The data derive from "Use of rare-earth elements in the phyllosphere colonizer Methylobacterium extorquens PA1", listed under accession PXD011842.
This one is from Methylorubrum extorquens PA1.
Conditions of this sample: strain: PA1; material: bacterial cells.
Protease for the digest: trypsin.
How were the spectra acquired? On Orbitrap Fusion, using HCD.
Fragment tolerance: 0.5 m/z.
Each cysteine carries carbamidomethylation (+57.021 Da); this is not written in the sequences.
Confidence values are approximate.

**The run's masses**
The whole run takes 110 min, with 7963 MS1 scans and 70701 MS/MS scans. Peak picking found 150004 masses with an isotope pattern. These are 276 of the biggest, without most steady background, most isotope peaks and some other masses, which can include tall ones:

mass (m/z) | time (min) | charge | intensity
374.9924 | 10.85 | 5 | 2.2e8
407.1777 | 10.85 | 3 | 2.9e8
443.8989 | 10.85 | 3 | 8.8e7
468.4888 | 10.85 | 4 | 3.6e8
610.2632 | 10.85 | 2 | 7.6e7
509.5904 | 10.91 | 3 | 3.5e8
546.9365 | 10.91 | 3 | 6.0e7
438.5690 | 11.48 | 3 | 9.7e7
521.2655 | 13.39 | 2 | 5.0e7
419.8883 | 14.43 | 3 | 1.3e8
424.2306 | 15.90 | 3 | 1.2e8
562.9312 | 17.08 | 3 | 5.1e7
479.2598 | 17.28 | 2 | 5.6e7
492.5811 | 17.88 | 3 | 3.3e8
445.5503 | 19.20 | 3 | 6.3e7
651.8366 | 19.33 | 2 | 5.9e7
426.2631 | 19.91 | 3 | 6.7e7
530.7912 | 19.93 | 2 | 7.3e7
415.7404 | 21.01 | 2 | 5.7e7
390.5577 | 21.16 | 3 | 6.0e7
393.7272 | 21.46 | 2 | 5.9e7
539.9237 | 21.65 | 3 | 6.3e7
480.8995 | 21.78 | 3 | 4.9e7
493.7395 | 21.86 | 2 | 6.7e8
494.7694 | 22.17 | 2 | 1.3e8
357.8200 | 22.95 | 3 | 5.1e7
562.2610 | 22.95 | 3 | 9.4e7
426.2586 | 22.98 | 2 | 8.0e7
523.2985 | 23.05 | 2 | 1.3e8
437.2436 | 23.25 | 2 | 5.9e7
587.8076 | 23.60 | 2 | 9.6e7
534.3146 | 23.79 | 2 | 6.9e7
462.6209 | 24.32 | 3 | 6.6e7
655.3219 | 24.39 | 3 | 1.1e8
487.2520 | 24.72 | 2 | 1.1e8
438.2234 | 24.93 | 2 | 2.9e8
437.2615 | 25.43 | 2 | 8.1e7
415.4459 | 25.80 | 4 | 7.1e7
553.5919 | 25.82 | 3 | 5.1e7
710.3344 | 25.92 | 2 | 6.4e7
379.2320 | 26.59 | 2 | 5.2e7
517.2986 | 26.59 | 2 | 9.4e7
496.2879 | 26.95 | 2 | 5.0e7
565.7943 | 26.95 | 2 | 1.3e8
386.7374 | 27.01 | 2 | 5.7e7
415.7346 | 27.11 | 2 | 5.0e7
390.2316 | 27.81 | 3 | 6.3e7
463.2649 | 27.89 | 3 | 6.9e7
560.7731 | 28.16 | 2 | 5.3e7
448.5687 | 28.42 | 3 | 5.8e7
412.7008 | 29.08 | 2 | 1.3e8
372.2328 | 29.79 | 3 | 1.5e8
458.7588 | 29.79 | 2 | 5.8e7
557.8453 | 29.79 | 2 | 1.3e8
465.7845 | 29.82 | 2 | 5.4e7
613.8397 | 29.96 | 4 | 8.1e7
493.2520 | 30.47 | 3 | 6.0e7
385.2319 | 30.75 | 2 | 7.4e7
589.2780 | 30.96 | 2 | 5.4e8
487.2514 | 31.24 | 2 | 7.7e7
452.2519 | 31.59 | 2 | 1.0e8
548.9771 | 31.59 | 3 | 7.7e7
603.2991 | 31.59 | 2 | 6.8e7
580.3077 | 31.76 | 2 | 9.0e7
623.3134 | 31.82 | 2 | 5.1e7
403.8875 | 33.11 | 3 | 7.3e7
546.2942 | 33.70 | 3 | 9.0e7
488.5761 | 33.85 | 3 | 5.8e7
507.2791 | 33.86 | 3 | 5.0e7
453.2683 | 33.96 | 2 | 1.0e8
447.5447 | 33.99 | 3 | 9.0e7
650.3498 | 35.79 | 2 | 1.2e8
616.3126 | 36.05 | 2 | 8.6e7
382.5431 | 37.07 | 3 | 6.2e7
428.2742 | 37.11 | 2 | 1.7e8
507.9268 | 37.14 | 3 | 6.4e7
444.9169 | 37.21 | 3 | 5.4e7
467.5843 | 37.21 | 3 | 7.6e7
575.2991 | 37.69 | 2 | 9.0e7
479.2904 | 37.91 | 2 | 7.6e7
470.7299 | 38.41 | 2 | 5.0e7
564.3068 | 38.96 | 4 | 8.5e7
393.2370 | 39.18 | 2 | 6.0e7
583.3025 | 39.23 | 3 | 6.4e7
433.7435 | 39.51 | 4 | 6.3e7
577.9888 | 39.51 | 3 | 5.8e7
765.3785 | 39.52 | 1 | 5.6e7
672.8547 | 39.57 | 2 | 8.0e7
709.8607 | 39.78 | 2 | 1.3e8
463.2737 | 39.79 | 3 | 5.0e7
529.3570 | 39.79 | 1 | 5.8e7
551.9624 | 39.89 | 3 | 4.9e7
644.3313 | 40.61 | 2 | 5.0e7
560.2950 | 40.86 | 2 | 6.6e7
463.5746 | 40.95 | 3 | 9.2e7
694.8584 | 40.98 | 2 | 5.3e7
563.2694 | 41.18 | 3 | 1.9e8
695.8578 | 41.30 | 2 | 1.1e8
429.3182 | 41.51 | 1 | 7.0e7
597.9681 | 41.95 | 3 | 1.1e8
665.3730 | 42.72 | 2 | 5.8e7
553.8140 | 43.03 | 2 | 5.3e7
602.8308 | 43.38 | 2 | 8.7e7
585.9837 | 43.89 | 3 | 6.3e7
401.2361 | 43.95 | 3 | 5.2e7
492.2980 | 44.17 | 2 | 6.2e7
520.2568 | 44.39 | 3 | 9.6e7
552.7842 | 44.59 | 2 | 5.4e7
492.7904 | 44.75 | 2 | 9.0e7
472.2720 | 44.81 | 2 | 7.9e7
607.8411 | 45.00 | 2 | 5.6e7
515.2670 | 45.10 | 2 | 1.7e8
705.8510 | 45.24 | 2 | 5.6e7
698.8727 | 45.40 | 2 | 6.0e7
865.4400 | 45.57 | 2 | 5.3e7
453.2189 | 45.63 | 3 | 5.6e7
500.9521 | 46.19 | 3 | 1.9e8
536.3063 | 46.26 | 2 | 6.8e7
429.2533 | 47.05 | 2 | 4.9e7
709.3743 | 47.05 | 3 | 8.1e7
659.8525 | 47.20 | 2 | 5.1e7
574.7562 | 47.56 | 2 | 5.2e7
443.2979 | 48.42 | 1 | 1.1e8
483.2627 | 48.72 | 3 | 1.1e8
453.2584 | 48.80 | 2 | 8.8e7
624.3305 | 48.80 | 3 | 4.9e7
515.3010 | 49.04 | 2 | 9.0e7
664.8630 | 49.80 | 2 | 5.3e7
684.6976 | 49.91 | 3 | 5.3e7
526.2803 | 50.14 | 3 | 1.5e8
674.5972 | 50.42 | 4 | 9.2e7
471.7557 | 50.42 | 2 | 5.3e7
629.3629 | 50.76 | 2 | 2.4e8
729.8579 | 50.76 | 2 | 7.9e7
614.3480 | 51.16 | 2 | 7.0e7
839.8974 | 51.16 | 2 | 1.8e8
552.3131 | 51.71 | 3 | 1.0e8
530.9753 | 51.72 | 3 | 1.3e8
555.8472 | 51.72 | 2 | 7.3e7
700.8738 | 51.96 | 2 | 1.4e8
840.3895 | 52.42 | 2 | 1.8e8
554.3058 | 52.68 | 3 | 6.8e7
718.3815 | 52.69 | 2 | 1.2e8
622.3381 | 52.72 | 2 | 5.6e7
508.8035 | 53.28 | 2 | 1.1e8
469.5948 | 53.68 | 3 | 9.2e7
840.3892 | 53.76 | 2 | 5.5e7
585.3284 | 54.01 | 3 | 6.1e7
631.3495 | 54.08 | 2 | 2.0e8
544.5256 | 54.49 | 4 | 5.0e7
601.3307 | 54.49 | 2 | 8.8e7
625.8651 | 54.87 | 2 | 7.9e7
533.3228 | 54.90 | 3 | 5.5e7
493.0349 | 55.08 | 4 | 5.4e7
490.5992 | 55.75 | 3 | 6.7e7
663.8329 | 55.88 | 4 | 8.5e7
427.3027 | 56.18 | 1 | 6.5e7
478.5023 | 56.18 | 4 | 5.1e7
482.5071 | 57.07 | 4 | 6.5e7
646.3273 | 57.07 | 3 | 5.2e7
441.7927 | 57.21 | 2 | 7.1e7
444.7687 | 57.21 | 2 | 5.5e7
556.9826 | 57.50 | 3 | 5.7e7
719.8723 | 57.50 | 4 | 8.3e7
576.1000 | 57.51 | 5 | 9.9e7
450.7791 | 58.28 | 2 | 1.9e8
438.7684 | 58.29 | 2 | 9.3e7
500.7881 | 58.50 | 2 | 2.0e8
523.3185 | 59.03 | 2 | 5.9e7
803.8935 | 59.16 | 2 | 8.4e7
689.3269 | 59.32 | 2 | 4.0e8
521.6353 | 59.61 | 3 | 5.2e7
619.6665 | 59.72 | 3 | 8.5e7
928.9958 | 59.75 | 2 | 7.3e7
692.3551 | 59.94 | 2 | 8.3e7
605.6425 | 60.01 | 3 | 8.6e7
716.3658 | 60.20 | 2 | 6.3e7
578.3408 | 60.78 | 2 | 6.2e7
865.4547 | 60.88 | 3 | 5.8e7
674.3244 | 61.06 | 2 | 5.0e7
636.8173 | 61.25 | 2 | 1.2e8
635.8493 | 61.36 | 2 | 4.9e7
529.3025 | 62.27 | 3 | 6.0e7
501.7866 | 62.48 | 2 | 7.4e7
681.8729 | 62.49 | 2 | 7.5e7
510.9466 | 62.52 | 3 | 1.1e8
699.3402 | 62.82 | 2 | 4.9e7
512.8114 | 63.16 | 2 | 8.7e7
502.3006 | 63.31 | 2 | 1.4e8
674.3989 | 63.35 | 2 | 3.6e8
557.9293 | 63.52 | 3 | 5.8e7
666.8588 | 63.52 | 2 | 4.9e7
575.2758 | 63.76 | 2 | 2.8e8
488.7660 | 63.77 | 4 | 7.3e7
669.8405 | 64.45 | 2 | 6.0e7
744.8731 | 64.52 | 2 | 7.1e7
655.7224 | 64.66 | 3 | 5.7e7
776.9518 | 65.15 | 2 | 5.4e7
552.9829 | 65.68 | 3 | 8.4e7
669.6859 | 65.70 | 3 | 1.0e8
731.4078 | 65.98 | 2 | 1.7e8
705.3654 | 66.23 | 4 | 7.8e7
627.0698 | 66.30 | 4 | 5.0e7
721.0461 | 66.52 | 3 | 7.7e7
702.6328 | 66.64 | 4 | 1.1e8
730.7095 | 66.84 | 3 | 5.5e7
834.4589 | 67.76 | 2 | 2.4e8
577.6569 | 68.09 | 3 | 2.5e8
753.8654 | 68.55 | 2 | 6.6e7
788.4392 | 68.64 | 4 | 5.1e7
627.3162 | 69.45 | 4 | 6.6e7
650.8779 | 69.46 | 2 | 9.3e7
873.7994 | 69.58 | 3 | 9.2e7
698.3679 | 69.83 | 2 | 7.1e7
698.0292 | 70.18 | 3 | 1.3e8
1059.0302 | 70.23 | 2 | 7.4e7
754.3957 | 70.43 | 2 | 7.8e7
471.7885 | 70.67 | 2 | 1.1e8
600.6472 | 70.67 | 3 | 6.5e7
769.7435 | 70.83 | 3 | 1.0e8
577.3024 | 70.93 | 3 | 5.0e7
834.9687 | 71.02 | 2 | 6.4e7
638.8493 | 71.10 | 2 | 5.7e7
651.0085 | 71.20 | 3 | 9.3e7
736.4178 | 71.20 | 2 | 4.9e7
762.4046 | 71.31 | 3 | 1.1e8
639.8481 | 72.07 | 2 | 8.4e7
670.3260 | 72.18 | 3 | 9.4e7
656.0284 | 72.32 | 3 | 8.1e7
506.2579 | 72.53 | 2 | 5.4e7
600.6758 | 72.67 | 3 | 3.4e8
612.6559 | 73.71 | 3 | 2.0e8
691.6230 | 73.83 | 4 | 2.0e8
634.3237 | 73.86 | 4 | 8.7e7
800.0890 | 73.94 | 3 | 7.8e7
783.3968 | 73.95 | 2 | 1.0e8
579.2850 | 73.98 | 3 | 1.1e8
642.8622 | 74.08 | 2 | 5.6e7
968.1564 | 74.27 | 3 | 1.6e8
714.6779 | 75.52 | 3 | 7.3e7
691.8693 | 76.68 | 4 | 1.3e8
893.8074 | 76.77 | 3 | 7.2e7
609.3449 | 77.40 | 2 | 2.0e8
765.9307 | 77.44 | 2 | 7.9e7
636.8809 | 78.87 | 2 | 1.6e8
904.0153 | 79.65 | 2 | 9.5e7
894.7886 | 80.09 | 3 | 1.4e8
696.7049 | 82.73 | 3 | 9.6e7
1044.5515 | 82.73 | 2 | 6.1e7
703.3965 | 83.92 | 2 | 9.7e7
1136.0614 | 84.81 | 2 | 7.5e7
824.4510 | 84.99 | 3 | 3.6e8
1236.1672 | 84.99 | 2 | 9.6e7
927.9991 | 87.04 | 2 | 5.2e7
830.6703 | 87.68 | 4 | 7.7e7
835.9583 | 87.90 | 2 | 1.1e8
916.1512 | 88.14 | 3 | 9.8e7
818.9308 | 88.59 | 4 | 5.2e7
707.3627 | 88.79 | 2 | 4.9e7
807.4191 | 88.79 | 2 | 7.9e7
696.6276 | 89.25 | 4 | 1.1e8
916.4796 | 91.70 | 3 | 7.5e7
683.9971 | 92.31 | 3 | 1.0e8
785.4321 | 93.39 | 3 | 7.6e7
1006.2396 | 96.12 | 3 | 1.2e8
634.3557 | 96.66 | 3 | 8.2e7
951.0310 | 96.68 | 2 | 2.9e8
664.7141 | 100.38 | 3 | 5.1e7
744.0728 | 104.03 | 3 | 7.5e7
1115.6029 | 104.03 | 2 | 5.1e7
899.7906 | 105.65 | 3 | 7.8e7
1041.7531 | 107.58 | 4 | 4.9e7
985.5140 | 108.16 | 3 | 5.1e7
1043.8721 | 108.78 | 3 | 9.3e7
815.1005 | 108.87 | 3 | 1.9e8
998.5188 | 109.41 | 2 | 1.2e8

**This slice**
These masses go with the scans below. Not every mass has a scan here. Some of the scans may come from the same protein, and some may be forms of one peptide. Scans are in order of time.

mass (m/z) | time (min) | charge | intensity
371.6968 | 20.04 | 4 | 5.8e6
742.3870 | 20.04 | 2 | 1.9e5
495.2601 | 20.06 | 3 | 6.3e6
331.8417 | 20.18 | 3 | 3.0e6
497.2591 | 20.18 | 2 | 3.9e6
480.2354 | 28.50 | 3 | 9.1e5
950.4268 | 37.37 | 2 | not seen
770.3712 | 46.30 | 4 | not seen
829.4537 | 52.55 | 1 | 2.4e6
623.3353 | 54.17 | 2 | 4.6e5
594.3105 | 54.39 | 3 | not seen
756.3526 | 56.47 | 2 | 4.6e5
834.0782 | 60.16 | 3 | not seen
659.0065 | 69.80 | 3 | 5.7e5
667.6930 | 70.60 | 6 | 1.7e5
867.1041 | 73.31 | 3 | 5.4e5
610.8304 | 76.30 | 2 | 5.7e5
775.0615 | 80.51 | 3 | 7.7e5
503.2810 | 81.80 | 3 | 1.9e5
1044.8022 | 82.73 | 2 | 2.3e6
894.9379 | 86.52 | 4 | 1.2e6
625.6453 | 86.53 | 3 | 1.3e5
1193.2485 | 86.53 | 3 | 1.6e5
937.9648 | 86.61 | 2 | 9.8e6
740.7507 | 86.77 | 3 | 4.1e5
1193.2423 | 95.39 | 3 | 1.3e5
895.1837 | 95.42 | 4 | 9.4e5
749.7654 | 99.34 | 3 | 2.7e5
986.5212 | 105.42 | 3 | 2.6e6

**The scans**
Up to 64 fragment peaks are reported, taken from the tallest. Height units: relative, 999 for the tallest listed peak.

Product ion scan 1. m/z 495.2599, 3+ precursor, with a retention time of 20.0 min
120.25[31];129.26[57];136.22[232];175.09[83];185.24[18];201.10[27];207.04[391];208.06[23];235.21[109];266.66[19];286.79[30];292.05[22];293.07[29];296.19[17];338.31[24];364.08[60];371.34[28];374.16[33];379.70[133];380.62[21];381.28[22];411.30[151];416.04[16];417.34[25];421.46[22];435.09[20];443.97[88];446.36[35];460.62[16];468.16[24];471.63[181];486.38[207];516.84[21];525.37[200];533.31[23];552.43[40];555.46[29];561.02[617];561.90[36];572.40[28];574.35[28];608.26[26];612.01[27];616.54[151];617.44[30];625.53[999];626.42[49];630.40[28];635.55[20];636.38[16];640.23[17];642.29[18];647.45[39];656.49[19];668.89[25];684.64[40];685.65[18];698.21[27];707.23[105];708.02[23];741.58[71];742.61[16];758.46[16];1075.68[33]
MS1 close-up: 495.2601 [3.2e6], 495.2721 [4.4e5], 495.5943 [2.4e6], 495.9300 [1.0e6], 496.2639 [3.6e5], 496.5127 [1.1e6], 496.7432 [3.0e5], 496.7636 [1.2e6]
Candidates, best first: {"AYEAYKGEIAGRR": 0.99}
Peak identities: {"immonium Y": 136.22, "y1": 175.09, "a2": 207.04, "b2": 235.21, "y5^2+": 286.79, "b3": 364.08, "y7^2+": 379.70, "y11-18^3+": 411.30, "y8^2+": 443.97, "y12^3+": 471.63, "y9^2+": 525.37, "y10^2+": 561.02, "y5": 572.40, "y11-18^2+": 616.54, "y11^2+": 625.53, "y12^2+": 707.23, "y7": 758.46}

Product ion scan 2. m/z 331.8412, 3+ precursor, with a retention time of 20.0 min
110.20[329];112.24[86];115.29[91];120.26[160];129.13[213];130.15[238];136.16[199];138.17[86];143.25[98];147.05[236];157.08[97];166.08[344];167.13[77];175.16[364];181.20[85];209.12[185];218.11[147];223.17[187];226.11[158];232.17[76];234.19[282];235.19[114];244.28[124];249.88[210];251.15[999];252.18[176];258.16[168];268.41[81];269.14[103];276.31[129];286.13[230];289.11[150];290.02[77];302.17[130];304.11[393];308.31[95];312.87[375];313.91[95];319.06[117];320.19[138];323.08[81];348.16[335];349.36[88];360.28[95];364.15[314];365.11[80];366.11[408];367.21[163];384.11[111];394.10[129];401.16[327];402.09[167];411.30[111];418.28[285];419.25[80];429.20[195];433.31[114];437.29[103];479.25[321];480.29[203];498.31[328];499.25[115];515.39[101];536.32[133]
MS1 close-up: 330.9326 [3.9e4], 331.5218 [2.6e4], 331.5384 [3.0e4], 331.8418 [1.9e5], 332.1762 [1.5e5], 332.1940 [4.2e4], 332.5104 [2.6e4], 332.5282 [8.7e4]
Candidates, best first: {"IHLDPNER": 0.95}
Peak identities: {"immonium H": 110.20, "y1-18": 157.08, "y1": 175.16, "a2": 223.17, "b2": 251.15, "y4^2+": 258.16, "y2-18": 286.13, "y2": 304.11, "b3": 364.15, "b3 isotope": 365.11, "b7-18^2+ or y3-17": 401.16, "y3": 418.28, "y3 isotope": 419.25, "b4": 479.25}

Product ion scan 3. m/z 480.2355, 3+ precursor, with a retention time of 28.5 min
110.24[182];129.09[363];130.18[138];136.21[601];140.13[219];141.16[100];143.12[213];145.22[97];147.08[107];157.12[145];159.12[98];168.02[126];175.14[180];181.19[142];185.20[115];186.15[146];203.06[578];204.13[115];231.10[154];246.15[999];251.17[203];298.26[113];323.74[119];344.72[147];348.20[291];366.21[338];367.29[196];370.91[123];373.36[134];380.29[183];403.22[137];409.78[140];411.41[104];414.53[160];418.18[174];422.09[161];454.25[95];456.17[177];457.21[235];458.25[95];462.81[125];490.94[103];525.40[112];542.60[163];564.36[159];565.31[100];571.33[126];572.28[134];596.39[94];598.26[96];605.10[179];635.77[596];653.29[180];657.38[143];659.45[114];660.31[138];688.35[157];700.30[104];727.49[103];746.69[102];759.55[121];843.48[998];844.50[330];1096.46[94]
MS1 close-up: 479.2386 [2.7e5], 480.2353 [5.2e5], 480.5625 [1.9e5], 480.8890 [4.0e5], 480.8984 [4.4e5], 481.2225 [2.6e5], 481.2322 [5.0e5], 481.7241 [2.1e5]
Candidates, best first: {"TEDLHPSGALGDAR": 0.99}
Peak identities: {"immonium H": 110.24, "y1-18": 157.12, "y1": 175.14, "y3^2+": 181.19, "a2": 203.06, "b2": 231.10, "y2": 246.15, "y4": 418.18, "y9^2+": 422.09, "y10^2+": 490.94, "y12^2+": 605.10, "y7": 659.45, "y9": 843.48, "y9 isotope": 844.50}

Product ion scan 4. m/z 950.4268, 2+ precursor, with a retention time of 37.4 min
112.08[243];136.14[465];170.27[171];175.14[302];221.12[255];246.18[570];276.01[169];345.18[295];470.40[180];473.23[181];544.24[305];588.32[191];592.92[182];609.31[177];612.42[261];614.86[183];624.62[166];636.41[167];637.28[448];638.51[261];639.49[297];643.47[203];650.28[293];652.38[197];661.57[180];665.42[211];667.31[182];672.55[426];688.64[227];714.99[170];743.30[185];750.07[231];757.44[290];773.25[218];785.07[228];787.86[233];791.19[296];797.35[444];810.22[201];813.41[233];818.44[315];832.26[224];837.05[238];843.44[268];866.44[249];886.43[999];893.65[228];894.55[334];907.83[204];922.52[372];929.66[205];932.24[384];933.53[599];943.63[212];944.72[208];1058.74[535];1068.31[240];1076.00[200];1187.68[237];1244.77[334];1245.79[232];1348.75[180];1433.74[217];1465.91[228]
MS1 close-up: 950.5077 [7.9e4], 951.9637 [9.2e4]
Candidates, best first: {"GYSQGYGEDEAAQAQVAR": 0.99}
Peak identities: {"immonium Y": 136.14, "y1": 175.14, "b2": 221.12, "y2": 246.18, "y3": 345.18, "y4": 473.23, "y5": 544.24, "y6": 672.55, "y7": 743.30, "y15^2+ or y8-17": 797.35, "y9": 943.63, "y10": 1058.74, "b10-18": 1068.31, "y11": 1187.68, "y12": 1244.77, "y12 isotope": 1245.79}

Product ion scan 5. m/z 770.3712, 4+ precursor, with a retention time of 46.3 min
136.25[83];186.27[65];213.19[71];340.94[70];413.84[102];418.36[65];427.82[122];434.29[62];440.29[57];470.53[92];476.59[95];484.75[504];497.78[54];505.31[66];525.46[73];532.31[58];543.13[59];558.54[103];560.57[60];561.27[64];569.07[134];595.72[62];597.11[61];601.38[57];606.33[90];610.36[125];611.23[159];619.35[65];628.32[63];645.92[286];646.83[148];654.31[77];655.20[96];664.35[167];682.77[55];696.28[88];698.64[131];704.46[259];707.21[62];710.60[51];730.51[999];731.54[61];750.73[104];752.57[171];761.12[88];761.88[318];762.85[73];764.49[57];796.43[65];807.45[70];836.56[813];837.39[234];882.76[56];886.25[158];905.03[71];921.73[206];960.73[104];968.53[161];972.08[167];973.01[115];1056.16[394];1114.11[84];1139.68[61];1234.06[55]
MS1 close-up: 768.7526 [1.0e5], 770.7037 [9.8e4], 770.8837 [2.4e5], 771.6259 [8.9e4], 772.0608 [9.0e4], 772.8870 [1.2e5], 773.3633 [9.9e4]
Candidates, best first: {"TGTRDDAHNPATAVPDPIADSTRPGENFR": 0.90}
Peak identities: {"b8^2+": 427.82, "b9^2+": 484.75, "y9^2+": 532.31, "b11^2+": 569.07, "b12^2+": 619.35, "b6-18": 628.32, "b13^2+": 655.20, "b14^2+ or y20^3+": 704.46, "y13^2+": 730.51, "y15^2+": 836.56, "y16^2+": 886.25, "y17^2+": 921.73, "b9": 968.53, "y18^2+": 972.08, "y20^2+": 1056.16}

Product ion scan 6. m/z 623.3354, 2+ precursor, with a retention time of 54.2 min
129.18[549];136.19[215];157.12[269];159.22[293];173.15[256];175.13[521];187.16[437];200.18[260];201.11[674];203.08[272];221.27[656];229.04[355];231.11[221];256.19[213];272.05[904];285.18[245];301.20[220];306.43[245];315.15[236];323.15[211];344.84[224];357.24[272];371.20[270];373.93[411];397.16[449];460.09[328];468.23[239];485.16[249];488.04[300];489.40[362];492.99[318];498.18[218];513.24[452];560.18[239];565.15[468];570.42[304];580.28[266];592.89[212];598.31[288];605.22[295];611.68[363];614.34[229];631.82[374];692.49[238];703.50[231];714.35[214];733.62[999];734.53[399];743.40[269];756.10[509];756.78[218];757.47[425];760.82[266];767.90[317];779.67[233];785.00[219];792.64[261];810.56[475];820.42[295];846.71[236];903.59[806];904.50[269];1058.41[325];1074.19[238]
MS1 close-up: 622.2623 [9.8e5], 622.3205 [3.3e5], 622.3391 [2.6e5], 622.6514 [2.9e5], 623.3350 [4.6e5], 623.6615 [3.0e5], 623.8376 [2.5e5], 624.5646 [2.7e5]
Candidates, best first: {"AEAAGITVIMNR": 0.90}
Peak identities: {"y1-18": 157.12, "a2": 173.15, "y1": 175.13, "b2": 201.11, "b3": 272.05, "a4": 315.15, "y9^2+": 488.04, "b6": 513.24, "y6": 733.62, "y6 isotope": 734.53, "y7": 846.71, "y8": 903.59, "y8 isotope": 904.50}

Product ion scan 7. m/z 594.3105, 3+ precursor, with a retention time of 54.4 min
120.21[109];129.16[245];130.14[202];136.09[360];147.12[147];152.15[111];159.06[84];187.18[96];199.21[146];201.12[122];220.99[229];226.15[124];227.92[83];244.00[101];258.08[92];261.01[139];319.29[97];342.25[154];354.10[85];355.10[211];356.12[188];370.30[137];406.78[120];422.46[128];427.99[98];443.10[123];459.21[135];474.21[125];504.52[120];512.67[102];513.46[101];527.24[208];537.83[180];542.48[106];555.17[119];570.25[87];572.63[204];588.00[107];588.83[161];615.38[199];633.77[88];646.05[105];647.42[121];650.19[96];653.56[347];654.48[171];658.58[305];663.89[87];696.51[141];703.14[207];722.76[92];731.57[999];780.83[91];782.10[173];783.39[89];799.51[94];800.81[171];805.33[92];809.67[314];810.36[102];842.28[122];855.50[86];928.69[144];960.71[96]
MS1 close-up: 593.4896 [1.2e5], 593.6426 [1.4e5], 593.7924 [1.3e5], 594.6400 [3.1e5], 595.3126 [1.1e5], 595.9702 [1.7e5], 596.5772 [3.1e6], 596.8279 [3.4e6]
Candidates, best first: {"YGVGVGRPGFTWSGVNK": 0.99}
Peak identities: {"immonium Y": 136.09, "y1": 147.12, "immonium W": 159.06, "b2": 220.99, "y2": 261.01, "b9^2+": 422.46, "y12^2+": 653.56, "y14^2+": 731.57, "y15^2+": 780.83, "y16^2+": 809.67}

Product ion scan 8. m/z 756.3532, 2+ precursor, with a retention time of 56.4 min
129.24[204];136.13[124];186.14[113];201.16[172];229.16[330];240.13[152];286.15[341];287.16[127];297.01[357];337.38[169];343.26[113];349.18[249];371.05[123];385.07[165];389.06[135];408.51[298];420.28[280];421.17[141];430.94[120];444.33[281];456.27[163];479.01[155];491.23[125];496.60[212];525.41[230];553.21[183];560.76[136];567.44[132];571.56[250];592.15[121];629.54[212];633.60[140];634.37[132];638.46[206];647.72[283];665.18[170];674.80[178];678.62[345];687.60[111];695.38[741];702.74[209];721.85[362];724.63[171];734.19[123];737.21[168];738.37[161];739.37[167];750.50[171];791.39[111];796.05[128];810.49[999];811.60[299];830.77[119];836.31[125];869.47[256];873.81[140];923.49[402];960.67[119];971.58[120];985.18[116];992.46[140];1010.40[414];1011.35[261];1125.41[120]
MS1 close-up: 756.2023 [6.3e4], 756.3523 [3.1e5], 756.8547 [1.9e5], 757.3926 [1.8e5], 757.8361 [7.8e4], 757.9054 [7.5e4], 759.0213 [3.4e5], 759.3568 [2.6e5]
Candidates, best first: {"IDGTDSLDGFAASSR": 0.99}
Peak identities: {"a2": 201.16, "b2": 229.16, "b3": 286.15, "y3": 349.18, "y4": 420.28, "y5": 491.23, "y6": 638.46, "y7": 695.38, "y8": 810.49, "y8 isotope": 811.60, "y9": 923.49, "y10": 1010.40, "y10 isotope": 1011.35, "y11": 1125.41}

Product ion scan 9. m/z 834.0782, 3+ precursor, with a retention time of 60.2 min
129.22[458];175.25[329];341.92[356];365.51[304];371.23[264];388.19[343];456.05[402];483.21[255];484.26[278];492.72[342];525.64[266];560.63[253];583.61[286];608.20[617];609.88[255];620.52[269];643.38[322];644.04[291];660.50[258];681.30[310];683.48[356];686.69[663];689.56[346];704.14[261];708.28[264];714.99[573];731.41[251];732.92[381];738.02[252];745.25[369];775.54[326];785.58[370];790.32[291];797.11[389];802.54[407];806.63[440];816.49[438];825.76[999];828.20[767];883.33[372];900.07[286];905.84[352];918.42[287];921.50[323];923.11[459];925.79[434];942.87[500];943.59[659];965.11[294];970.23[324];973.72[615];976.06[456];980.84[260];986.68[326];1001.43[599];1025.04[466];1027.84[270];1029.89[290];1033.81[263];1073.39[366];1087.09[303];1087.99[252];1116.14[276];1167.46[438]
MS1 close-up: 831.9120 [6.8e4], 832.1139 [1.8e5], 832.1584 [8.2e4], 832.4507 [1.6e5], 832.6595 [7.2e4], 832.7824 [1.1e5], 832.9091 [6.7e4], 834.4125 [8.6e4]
Candidates, best first: no reliable match

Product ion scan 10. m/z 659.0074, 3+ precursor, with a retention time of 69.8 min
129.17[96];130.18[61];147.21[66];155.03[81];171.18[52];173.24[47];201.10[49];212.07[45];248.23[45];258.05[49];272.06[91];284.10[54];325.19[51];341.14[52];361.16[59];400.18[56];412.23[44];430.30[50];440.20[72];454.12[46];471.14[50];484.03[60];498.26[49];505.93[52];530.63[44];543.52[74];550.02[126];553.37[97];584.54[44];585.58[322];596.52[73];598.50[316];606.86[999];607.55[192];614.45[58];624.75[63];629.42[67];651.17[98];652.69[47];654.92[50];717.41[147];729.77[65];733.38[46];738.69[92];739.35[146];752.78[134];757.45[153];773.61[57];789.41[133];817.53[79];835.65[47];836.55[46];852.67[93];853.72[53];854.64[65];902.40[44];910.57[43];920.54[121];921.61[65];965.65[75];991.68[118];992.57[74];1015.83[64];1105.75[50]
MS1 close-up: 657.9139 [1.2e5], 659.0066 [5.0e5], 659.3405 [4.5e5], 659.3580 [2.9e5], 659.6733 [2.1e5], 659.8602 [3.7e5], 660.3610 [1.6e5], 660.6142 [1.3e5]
Candidates, best first: {"LGTAEAGEAALAYGAHAFVR": 0.90}
Peak identities: {"b2": 171.18, "b3": 272.06, "b4-18": 325.19, "b6": 543.52, "y5": 629.42, "y7-18": 739.35, "y15^2+": 752.78, "y7": 757.45, "y17^2+": 852.67, "y8": 920.54, "y8 isotope": 921.61, "y9": 991.68, "y9 isotope": 992.57}

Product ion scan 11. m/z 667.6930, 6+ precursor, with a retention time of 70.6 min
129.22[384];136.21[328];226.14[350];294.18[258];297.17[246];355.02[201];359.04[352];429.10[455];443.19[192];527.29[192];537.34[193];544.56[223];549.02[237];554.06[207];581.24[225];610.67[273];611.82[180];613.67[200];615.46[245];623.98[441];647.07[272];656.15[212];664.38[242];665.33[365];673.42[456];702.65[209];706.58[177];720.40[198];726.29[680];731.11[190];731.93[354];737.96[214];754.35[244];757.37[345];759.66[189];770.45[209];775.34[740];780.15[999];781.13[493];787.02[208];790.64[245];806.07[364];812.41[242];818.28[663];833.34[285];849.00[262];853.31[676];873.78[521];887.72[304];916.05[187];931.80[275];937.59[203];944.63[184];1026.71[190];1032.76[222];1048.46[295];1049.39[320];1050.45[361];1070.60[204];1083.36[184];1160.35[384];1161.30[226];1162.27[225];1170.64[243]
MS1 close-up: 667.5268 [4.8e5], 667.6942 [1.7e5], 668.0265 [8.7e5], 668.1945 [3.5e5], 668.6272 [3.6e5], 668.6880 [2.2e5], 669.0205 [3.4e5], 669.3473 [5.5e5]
Candidates, best first: no confident match

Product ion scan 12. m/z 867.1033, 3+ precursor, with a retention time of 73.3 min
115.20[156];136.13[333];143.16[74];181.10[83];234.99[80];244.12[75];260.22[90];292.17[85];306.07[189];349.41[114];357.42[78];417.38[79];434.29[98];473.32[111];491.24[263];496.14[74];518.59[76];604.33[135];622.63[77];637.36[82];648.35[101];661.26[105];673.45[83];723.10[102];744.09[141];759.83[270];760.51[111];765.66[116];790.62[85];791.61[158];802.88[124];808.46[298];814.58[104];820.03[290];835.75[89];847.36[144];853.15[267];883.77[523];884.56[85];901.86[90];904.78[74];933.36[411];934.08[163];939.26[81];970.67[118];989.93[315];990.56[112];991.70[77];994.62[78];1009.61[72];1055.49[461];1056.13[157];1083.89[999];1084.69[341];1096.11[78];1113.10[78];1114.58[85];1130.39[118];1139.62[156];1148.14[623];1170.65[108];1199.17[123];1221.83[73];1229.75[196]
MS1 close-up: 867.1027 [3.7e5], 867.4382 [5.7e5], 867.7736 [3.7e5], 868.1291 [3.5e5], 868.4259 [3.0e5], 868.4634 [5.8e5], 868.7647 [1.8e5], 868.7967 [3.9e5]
Candidates, best first: {"(carb)-VYQGMIVGEHNRENDLEVNVLK": 0.85}
Peak identities: {"a1": 115.20, "immonium Y": 136.13, "b1": 143.16, "y2": 260.22, "b2": 306.07, "b3": 434.29, "y4": 473.32, "b4": 491.24, "b5-18": 604.33, "y16^3+": 622.63, "y20^3+": 765.66, "y13^2+": 790.62, "y7": 814.58, "y21^3+": 820.03, "b14^2+": 835.75, "y15^2+": 883.77, "y16^2+": 933.36, "y17^2+": 989.93, "y18^2+": 1055.49, "y19^2+": 1083.89, "b10-18": 1139.62, "b20^2+": 1170.65}

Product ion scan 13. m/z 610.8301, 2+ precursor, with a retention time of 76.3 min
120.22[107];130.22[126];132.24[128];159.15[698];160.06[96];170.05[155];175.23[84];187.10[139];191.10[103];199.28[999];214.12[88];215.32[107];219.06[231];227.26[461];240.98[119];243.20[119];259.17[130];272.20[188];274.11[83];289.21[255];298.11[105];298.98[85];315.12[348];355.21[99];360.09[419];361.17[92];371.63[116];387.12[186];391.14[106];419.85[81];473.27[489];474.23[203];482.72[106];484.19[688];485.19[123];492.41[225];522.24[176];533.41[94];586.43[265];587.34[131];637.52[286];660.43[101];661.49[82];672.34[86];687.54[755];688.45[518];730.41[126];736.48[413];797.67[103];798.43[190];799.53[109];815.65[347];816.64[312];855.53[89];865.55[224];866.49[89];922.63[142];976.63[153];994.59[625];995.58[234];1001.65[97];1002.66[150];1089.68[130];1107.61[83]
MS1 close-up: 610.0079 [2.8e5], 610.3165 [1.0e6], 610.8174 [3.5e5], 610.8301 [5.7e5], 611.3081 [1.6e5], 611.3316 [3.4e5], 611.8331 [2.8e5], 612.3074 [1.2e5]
Candidates, best first: {"LLEEVDRFSL": 0.99}
Peak identities: {"immonium F": 120.22, "y1": 132.24, "a2": 199.28, "b2": 227.26, "y4": 522.24, "y5": 637.52, "y6": 736.48, "b7": 855.53, "y7": 865.55, "y7 isotope": 866.49, "y8": 994.59, "y8 isotope": 995.58, "b8": 1002.66, "b9": 1089.68, "y9": 1107.61}

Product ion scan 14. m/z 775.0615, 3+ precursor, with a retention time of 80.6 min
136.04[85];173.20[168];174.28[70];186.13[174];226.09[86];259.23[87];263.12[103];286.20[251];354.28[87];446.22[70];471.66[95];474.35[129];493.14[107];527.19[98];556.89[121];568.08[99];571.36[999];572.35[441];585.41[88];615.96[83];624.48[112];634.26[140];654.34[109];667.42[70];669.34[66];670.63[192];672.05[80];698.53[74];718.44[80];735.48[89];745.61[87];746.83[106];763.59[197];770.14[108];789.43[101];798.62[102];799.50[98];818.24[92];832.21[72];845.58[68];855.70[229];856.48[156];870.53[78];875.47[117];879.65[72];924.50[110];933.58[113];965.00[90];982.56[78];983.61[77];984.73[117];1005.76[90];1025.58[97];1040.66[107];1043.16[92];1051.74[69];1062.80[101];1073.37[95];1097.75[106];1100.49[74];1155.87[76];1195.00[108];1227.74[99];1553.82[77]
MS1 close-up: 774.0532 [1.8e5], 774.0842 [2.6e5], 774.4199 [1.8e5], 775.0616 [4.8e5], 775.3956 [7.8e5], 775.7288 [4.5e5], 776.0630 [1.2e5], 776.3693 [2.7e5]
Candidates, best first: {"SIDFVHGLIDEGGQGQVPGLER": 0.90}
Peak identities: {"a2": 173.20, "y4": 474.35, "y5": 571.36, "y5 isotope": 572.35, "y6": 670.63, "b15^2+": 763.59, "y7": 798.62, "y8": 855.70, "b9": 982.56, "y10": 1040.66, "y11 or b10": 1097.75}

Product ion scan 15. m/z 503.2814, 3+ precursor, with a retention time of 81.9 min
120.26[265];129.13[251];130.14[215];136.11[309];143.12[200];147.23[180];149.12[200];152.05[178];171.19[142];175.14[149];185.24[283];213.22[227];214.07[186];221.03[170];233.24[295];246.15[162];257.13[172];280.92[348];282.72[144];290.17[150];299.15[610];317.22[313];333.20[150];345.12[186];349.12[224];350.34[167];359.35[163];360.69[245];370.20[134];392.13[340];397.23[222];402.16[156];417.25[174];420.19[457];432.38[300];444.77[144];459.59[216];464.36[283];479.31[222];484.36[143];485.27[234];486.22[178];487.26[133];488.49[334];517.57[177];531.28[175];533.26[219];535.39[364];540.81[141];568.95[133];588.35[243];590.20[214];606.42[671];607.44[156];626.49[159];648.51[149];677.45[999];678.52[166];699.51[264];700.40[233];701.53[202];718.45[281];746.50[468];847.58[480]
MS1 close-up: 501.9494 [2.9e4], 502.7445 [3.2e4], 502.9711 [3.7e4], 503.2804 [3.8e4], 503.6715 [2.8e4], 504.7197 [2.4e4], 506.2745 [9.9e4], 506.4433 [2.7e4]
Candidates, best first: {"AGGYAIQGLAAAFAVK": 0.99}
Peak identities: {"immonium F": 120.26, "b2": 129.13, "immonium Y": 136.11, "y1": 147.23, "y2": 246.15, "y3": 317.22, "b4": 349.12, "b5": 420.19, "y4": 464.36, "y10^2+": 488.49, "b6": 533.26, "y5": 535.39, "y6": 606.42, "y6 isotope": 607.44, "y7": 677.45, "y7 isotope": 678.52, "b8": 718.45, "y9": 847.58}

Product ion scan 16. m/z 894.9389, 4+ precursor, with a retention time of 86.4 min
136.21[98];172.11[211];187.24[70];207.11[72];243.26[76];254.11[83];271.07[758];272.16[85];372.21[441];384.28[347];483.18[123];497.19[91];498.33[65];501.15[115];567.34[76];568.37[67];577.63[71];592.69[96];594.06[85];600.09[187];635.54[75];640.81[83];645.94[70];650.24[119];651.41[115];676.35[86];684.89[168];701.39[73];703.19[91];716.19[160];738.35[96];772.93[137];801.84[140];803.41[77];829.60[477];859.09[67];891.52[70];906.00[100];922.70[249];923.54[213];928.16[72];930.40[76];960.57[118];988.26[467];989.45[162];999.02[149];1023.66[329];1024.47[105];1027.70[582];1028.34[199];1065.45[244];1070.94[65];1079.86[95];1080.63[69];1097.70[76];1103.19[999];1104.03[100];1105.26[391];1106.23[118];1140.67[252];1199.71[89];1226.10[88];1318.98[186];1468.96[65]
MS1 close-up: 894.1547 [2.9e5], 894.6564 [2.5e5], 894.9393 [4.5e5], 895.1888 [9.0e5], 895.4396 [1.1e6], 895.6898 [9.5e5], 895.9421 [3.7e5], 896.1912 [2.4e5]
Candidates, best first: {"NGVLISNDKGEAVAYAMWNLEDRGPMMIEPGAK": 0.99}
Peak identities: {"immonium Y": 136.21, "b2": 172.11, "a3": 243.26, "b3-17": 254.11, "b3": 271.07, "y4": 372.21, "b4": 384.28, "y5-18": 483.18, "b5": 497.19, "y5": 501.15, "b6-17": 567.34, "y11^2+": 594.06, "b12^2+": 600.09, "b14^2+": 684.89, "y13^2+": 716.19, "b16^2+": 801.84, "y15^2+": 829.60, "y16^2+": 922.70, "b18^2+ or y26^3+": 960.57, "y17^2+": 988.26, "y18^2+": 1023.66, "y28^3+": 1027.70, "y30^3+": 1103.19, "y19^2+": 1105.26, "y20^2+": 1140.67, "y24^2+": 1318.98}

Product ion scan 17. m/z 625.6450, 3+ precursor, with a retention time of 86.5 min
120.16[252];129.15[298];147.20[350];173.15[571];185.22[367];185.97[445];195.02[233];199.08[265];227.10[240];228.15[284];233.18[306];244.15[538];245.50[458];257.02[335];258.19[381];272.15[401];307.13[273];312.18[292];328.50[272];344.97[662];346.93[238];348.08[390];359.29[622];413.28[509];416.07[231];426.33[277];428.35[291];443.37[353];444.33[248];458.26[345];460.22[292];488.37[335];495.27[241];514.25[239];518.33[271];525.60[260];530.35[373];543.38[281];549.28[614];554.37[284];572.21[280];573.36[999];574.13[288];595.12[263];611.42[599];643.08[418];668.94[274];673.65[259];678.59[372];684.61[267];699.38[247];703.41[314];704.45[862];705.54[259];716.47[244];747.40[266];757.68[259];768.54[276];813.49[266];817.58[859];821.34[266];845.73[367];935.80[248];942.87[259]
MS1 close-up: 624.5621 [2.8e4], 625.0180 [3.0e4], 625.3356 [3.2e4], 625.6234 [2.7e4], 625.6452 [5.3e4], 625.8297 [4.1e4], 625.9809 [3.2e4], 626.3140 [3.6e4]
Candidates, best first: {"SLAWIQDDELMEVTPK": 0.99}
Peak identities: {"y1-18": 129.15, "y1": 147.20, "a2": 173.15, "y2-17": 227.10, "y2": 244.15, "b3": 272.15, "y4-18": 426.33, "b4": 458.26, "a5": 543.38, "y5": 573.36, "b11-18^2+": 643.08, "b6": 699.38, "y6": 704.45, "y6 isotope": 705.54, "b12^2+": 716.47, "y7": 817.58}

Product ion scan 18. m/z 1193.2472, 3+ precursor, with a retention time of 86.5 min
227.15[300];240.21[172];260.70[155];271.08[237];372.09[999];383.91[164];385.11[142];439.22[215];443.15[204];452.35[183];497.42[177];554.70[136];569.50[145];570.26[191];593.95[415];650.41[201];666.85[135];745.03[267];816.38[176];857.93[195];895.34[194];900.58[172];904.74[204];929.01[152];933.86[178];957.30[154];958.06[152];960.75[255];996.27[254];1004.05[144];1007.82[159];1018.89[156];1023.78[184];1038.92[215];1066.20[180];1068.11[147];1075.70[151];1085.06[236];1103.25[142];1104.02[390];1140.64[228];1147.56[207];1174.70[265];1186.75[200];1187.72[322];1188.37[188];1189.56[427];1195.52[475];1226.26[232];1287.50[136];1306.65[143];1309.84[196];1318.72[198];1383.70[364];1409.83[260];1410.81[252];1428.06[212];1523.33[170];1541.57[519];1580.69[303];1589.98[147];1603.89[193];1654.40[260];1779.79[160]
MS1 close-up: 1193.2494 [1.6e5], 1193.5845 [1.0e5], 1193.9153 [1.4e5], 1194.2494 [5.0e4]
Candidates, best first: unidentified

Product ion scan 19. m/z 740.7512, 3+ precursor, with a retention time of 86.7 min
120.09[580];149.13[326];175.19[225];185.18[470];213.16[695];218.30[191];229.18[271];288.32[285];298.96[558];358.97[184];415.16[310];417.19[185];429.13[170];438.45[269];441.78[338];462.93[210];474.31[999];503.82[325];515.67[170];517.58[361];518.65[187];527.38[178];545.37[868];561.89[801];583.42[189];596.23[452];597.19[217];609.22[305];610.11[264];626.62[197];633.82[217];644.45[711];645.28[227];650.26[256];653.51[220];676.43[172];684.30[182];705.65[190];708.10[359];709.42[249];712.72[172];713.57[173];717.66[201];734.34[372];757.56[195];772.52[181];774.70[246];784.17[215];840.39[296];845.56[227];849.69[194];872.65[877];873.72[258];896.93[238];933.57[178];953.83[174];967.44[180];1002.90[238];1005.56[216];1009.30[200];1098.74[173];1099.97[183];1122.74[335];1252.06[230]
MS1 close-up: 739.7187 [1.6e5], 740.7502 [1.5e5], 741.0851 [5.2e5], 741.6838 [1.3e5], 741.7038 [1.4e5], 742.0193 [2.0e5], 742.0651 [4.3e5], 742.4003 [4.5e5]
Candidates, best first: {"LVIVSSHGGNSALIDLVAGELR": 0.90}
Peak identities: {"y1": 175.19, "a2": 185.18, "b2": 213.16, "y2": 288.32, "y3": 417.19, "y4": 474.31, "b11-18^2+": 517.58, "y5-18": 527.38, "y5": 545.37, "b12^2+": 561.89, "y6": 644.45, "y6 isotope": 645.28, "y14-18^2+": 705.65, "y7": 757.56, "y8": 872.65, "y8 isotope": 873.72, "y10": 1098.74, "b12": 1122.74}

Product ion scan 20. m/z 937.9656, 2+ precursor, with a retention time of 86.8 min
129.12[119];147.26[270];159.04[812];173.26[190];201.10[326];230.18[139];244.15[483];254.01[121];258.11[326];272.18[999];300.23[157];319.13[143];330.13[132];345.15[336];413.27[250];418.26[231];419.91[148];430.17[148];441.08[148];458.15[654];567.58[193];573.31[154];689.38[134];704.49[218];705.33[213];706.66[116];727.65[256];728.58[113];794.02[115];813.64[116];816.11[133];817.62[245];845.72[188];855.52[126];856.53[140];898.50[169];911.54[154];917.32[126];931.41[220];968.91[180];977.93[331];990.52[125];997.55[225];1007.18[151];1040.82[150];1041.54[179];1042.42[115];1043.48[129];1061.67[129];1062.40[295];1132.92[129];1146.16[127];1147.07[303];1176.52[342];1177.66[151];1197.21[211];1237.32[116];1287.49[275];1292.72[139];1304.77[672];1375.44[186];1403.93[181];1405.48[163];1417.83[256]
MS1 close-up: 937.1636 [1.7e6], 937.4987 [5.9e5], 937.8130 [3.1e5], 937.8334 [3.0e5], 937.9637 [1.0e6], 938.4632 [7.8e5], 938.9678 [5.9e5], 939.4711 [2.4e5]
Same neutral mass as scan 17, at another charge and at about the same time. Shared peaks include that scan's b3, b4, y1, y5, y6 and y7.
Candidates, best first: {"SLAWIQDDELMEVTPK": 0.99}
Peak identities: {"y1-18": 129.12, "y1": 147.26, "immonium W": 159.04, "a2": 173.26, "b2": 201.10, "y2 or a3": 244.15, "b3": 272.18, "y3": 345.15, "a4": 430.17, "b4": 458.15, "y5": 573.31, "y6": 704.49, "y7": 817.62, "b8-18": 911.54, "b9-17": 1041.54, "b9-17 isotope": 1042.42, "y9-18": 1043.48, "y9": 1061.67, "y10": 1176.52, "y10 isotope": 1177.66, "y11": 1304.77, "y12": 1417.83}

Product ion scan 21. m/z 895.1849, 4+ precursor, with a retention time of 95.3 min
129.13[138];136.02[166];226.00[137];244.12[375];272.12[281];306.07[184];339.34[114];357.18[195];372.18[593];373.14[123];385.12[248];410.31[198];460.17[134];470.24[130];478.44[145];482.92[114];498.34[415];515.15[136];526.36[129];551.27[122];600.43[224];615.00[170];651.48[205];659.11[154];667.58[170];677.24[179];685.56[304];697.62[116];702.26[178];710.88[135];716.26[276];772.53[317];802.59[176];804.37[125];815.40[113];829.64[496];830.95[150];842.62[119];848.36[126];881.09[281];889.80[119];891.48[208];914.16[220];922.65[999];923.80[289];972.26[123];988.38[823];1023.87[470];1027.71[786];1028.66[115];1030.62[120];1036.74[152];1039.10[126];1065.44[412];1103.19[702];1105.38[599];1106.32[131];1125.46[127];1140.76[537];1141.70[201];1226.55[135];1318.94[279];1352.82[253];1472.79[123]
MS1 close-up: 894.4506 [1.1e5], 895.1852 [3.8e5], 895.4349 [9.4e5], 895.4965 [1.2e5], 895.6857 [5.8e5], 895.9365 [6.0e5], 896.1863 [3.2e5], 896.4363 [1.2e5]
Relative to scan 16, the neutral mass is about 0.98 Da heavier. Shared peaks include scan 16's y16^2+, y17^2+, y18^2+, y19^2+, y20^2+, y24^2+, y28^3+ and y30^3+.
Candidates, best first: {"N(deam)GVLISNDKGEAVAYAMWNLEDRGPMMIEPGAK": 0.95}
Peak identities: {"immonium Y": 136.02, "a3": 244.12, "b3": 272.12, "a4": 357.18, "y4": 372.18, "y4 isotope": 373.14, "b4": 385.12, "a5": 470.24, "b5": 498.34, "b12^2+": 600.43, "y12^2+": 651.48, "y17^3+": 659.11, "b14^2+": 685.56, "y14^2+": 772.53, "b16^2+": 802.59, "y15^2+": 829.64, "y16^2+": 922.65, "y17^2+": 988.38, "y18^2+": 1023.87, "y28^3+": 1027.71, "y10": 1030.62, "y29^3+ or b20-18^2+": 1065.44, "y30^3+": 1103.19, "y19^2+": 1105.38, "y20^2+": 1140.76, "y24^2+": 1318.94}

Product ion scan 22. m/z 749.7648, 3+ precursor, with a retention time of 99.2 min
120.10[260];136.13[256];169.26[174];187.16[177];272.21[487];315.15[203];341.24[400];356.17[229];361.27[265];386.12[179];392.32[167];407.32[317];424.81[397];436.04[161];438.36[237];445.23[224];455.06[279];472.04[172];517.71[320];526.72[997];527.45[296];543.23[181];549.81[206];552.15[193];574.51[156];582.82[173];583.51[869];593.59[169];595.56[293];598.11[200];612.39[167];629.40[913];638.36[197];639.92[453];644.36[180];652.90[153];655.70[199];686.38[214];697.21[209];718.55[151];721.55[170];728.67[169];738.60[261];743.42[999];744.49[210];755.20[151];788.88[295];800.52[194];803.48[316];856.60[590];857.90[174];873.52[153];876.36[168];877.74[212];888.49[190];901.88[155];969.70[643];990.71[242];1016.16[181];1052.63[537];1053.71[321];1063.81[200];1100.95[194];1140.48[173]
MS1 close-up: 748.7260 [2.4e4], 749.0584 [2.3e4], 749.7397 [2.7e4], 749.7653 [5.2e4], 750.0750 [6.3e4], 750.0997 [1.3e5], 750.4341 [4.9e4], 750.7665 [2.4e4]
Candidates, best first: {"ESIKPVLVADLLILNPEMPR": 0.90}
Peak identities: {"y2": 272.21, "b10^2+": 526.72, "b11-18^2+": 574.51, "b11^2+": 583.51, "y5-17": 612.39, "y5": 629.40, "b12^2+": 639.92, "y6": 743.42, "y6 isotope": 744.49, "y7": 856.60, "y8": 969.70, "y18^2+": 1016.16, "b10": 1052.63, "b10 isotope": 1053.71}

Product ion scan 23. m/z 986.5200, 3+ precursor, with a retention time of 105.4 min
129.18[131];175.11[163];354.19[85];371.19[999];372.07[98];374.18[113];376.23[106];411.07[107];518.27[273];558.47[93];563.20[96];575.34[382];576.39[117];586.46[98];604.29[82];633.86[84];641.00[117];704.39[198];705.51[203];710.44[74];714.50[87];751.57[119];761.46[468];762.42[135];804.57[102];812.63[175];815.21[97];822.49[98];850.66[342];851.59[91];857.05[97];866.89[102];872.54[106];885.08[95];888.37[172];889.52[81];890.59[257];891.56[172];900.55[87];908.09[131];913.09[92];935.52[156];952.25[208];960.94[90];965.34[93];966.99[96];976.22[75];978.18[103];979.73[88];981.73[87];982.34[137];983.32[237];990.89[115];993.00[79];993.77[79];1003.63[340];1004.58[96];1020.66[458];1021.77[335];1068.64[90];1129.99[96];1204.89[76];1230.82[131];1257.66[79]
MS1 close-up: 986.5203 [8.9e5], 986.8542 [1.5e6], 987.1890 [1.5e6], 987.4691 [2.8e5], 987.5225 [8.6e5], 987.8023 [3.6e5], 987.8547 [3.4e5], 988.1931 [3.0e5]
Candidates, best first: {"LVGSHSAVVGLPLYETMSLLEGEGFPVR": 0.99}
Peak identities: {"y1": 175.11, "y3-17": 354.19, "y3": 371.19, "y3 isotope": 372.07, "b8^2+": 376.23, "y4": 518.27, "y5": 575.34, "y5 isotope": 576.39, "y6": 704.39, "b8": 751.57, "y7": 761.46, "y7 isotope": 762.42, "b16^2+": 812.63, "b9": 850.66, "b9 isotope": 851.59, "y8-18": 872.54, "y8": 890.59, "y8 isotope": 891.56, "b19^2+": 978.18, "y9": 1003.63, "y9 isotope": 1004.58, "b11": 1020.66, "b11 isotope": 1021.77, "b13": 1230.82}

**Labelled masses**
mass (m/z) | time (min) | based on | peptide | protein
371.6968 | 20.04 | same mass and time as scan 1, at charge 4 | AYEAYKGEIAGRR | typA
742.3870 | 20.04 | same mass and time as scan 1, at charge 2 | AYEAYKGEIAGRR | typA
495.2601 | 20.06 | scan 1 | AYEAYKGEIAGRR | typA
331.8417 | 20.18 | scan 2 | IHLDPNER | typA
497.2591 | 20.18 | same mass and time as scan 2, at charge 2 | IHLDPNER | typA
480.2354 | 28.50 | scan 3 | TEDLHPSGALGDAR | Creatininase family protein (A0AAX3WMU4)
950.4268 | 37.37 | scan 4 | GYSQGYGEDEAAQAQVAR | Putative L,D-transpeptidase catalytic domain (YkuD) (A0A2N9ARH6)
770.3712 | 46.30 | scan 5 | TGTRDDAHNPATAVPDPIADSTRPGENFR | Patatin-like phospholipase family protein (A0AAX3WJT7)
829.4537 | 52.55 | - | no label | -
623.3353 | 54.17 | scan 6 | AEAAGITVIMNR | CoA Binding Domain protein (A0A1S1P6M1)
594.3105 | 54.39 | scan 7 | YGVGVGRPGFTWSGVNK | Putative L,D-transpeptidase catalytic domain (YkuD) (A0A2N9ARH6)
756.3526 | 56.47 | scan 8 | IDGTDSLDGFAASSR | Patatin-like phospholipase family protein (A0AAX3WJT7)
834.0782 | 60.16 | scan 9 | no label | -
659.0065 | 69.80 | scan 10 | LGTAEAGEAALAYGAHAFVR | Creatininase family protein (A0AAX3WMU4)
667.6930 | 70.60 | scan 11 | no label | -
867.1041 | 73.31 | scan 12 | (carb)-VYQGMIVGEHNRENDLEVNVLK | typA
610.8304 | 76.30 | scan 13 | LLEEVDRFSL | Creatininase family protein (A0AAX3WMU4)
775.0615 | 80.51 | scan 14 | SIDFVHGLIDEGGQGQVPGLER | Patatin-like phospholipase family protein (A0AAX3WJT7)
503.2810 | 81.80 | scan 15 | AGGYAIQGLAAAFAVK | dTTP/UTP pyrophosphatase (A0A1S1P5B2)
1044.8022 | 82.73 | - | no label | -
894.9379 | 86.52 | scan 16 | NGVLISNDKGEAVAYAMWNLEDRGPMMIEPGAK | typA
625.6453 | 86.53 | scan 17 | SLAWIQDDELMEVTPK | typA
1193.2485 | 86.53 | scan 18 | no label | -
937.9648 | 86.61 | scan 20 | SLAWIQDDELMEVTPK | typA
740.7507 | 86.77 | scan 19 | LVIVSSHGGNSALIDLVAGELR | Creatininase family protein (A0AAX3WMU4)
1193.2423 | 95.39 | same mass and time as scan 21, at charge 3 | N(deam)GVLISNDKGEAVAYAMWNLEDRGPMMIEPGAK | typA
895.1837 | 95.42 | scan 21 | N(deam)GVLISNDKGEAVAYAMWNLEDRGPMMIEPGAK | typA
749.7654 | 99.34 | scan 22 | ESIKPVLVADLLILNPEMPR | A alpha-helical domain with a conserved ER moti (A0A1S1P4Z6)
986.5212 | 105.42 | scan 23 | LVGSHSAVVGLPLYETMSLLEGEGFPVR | dTTP/UTP pyrophosphatase (A0A1S1P5B2)

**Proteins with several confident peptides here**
- Scans 1, 2, 12, 16, 17, 20 and 21: 5 peptides of Large ribosomal subunit assembly factor BipA (typA, A0A1S1P7R4, Methylorubrum extorquens). These scans cover residues 471-538, 567-582 and 589-596 of its 608 residues.
- Scans 3, 10, 13 and 19: 4 peptides of Creatininase family protein (KEC54_12135, A0AAX3WMU4, Methylorubrum extorquens). These scans cover residues 111-132 and 215-258 of its 258 residues.
- Scans 4 and 7: 2 peptides of Putative L,D-transpeptidase catalytic domain (YkuD) (TK0001_3329, A0A2N9ARH6, Methylorubrum extorquens). These scans cover residues 62-79 and 117-133 of its 223 residues.
- Scans 5, 8 and 14: 3 peptides of Patatin-like phospholipase family protein (KEC54_09180, A0AAX3WJT7, Methylorubrum extorquens). These scans cover residues 47-75, 330-351 and 357-371 of its 414 residues.
- Scans 15 and 23: 2 peptides of dTTP/UTP pyrophosphatase (BK022_13555, A0A1S1P5B2, Methylorubrum extorquens). These scans cover residues 173-216 of its 223 residues.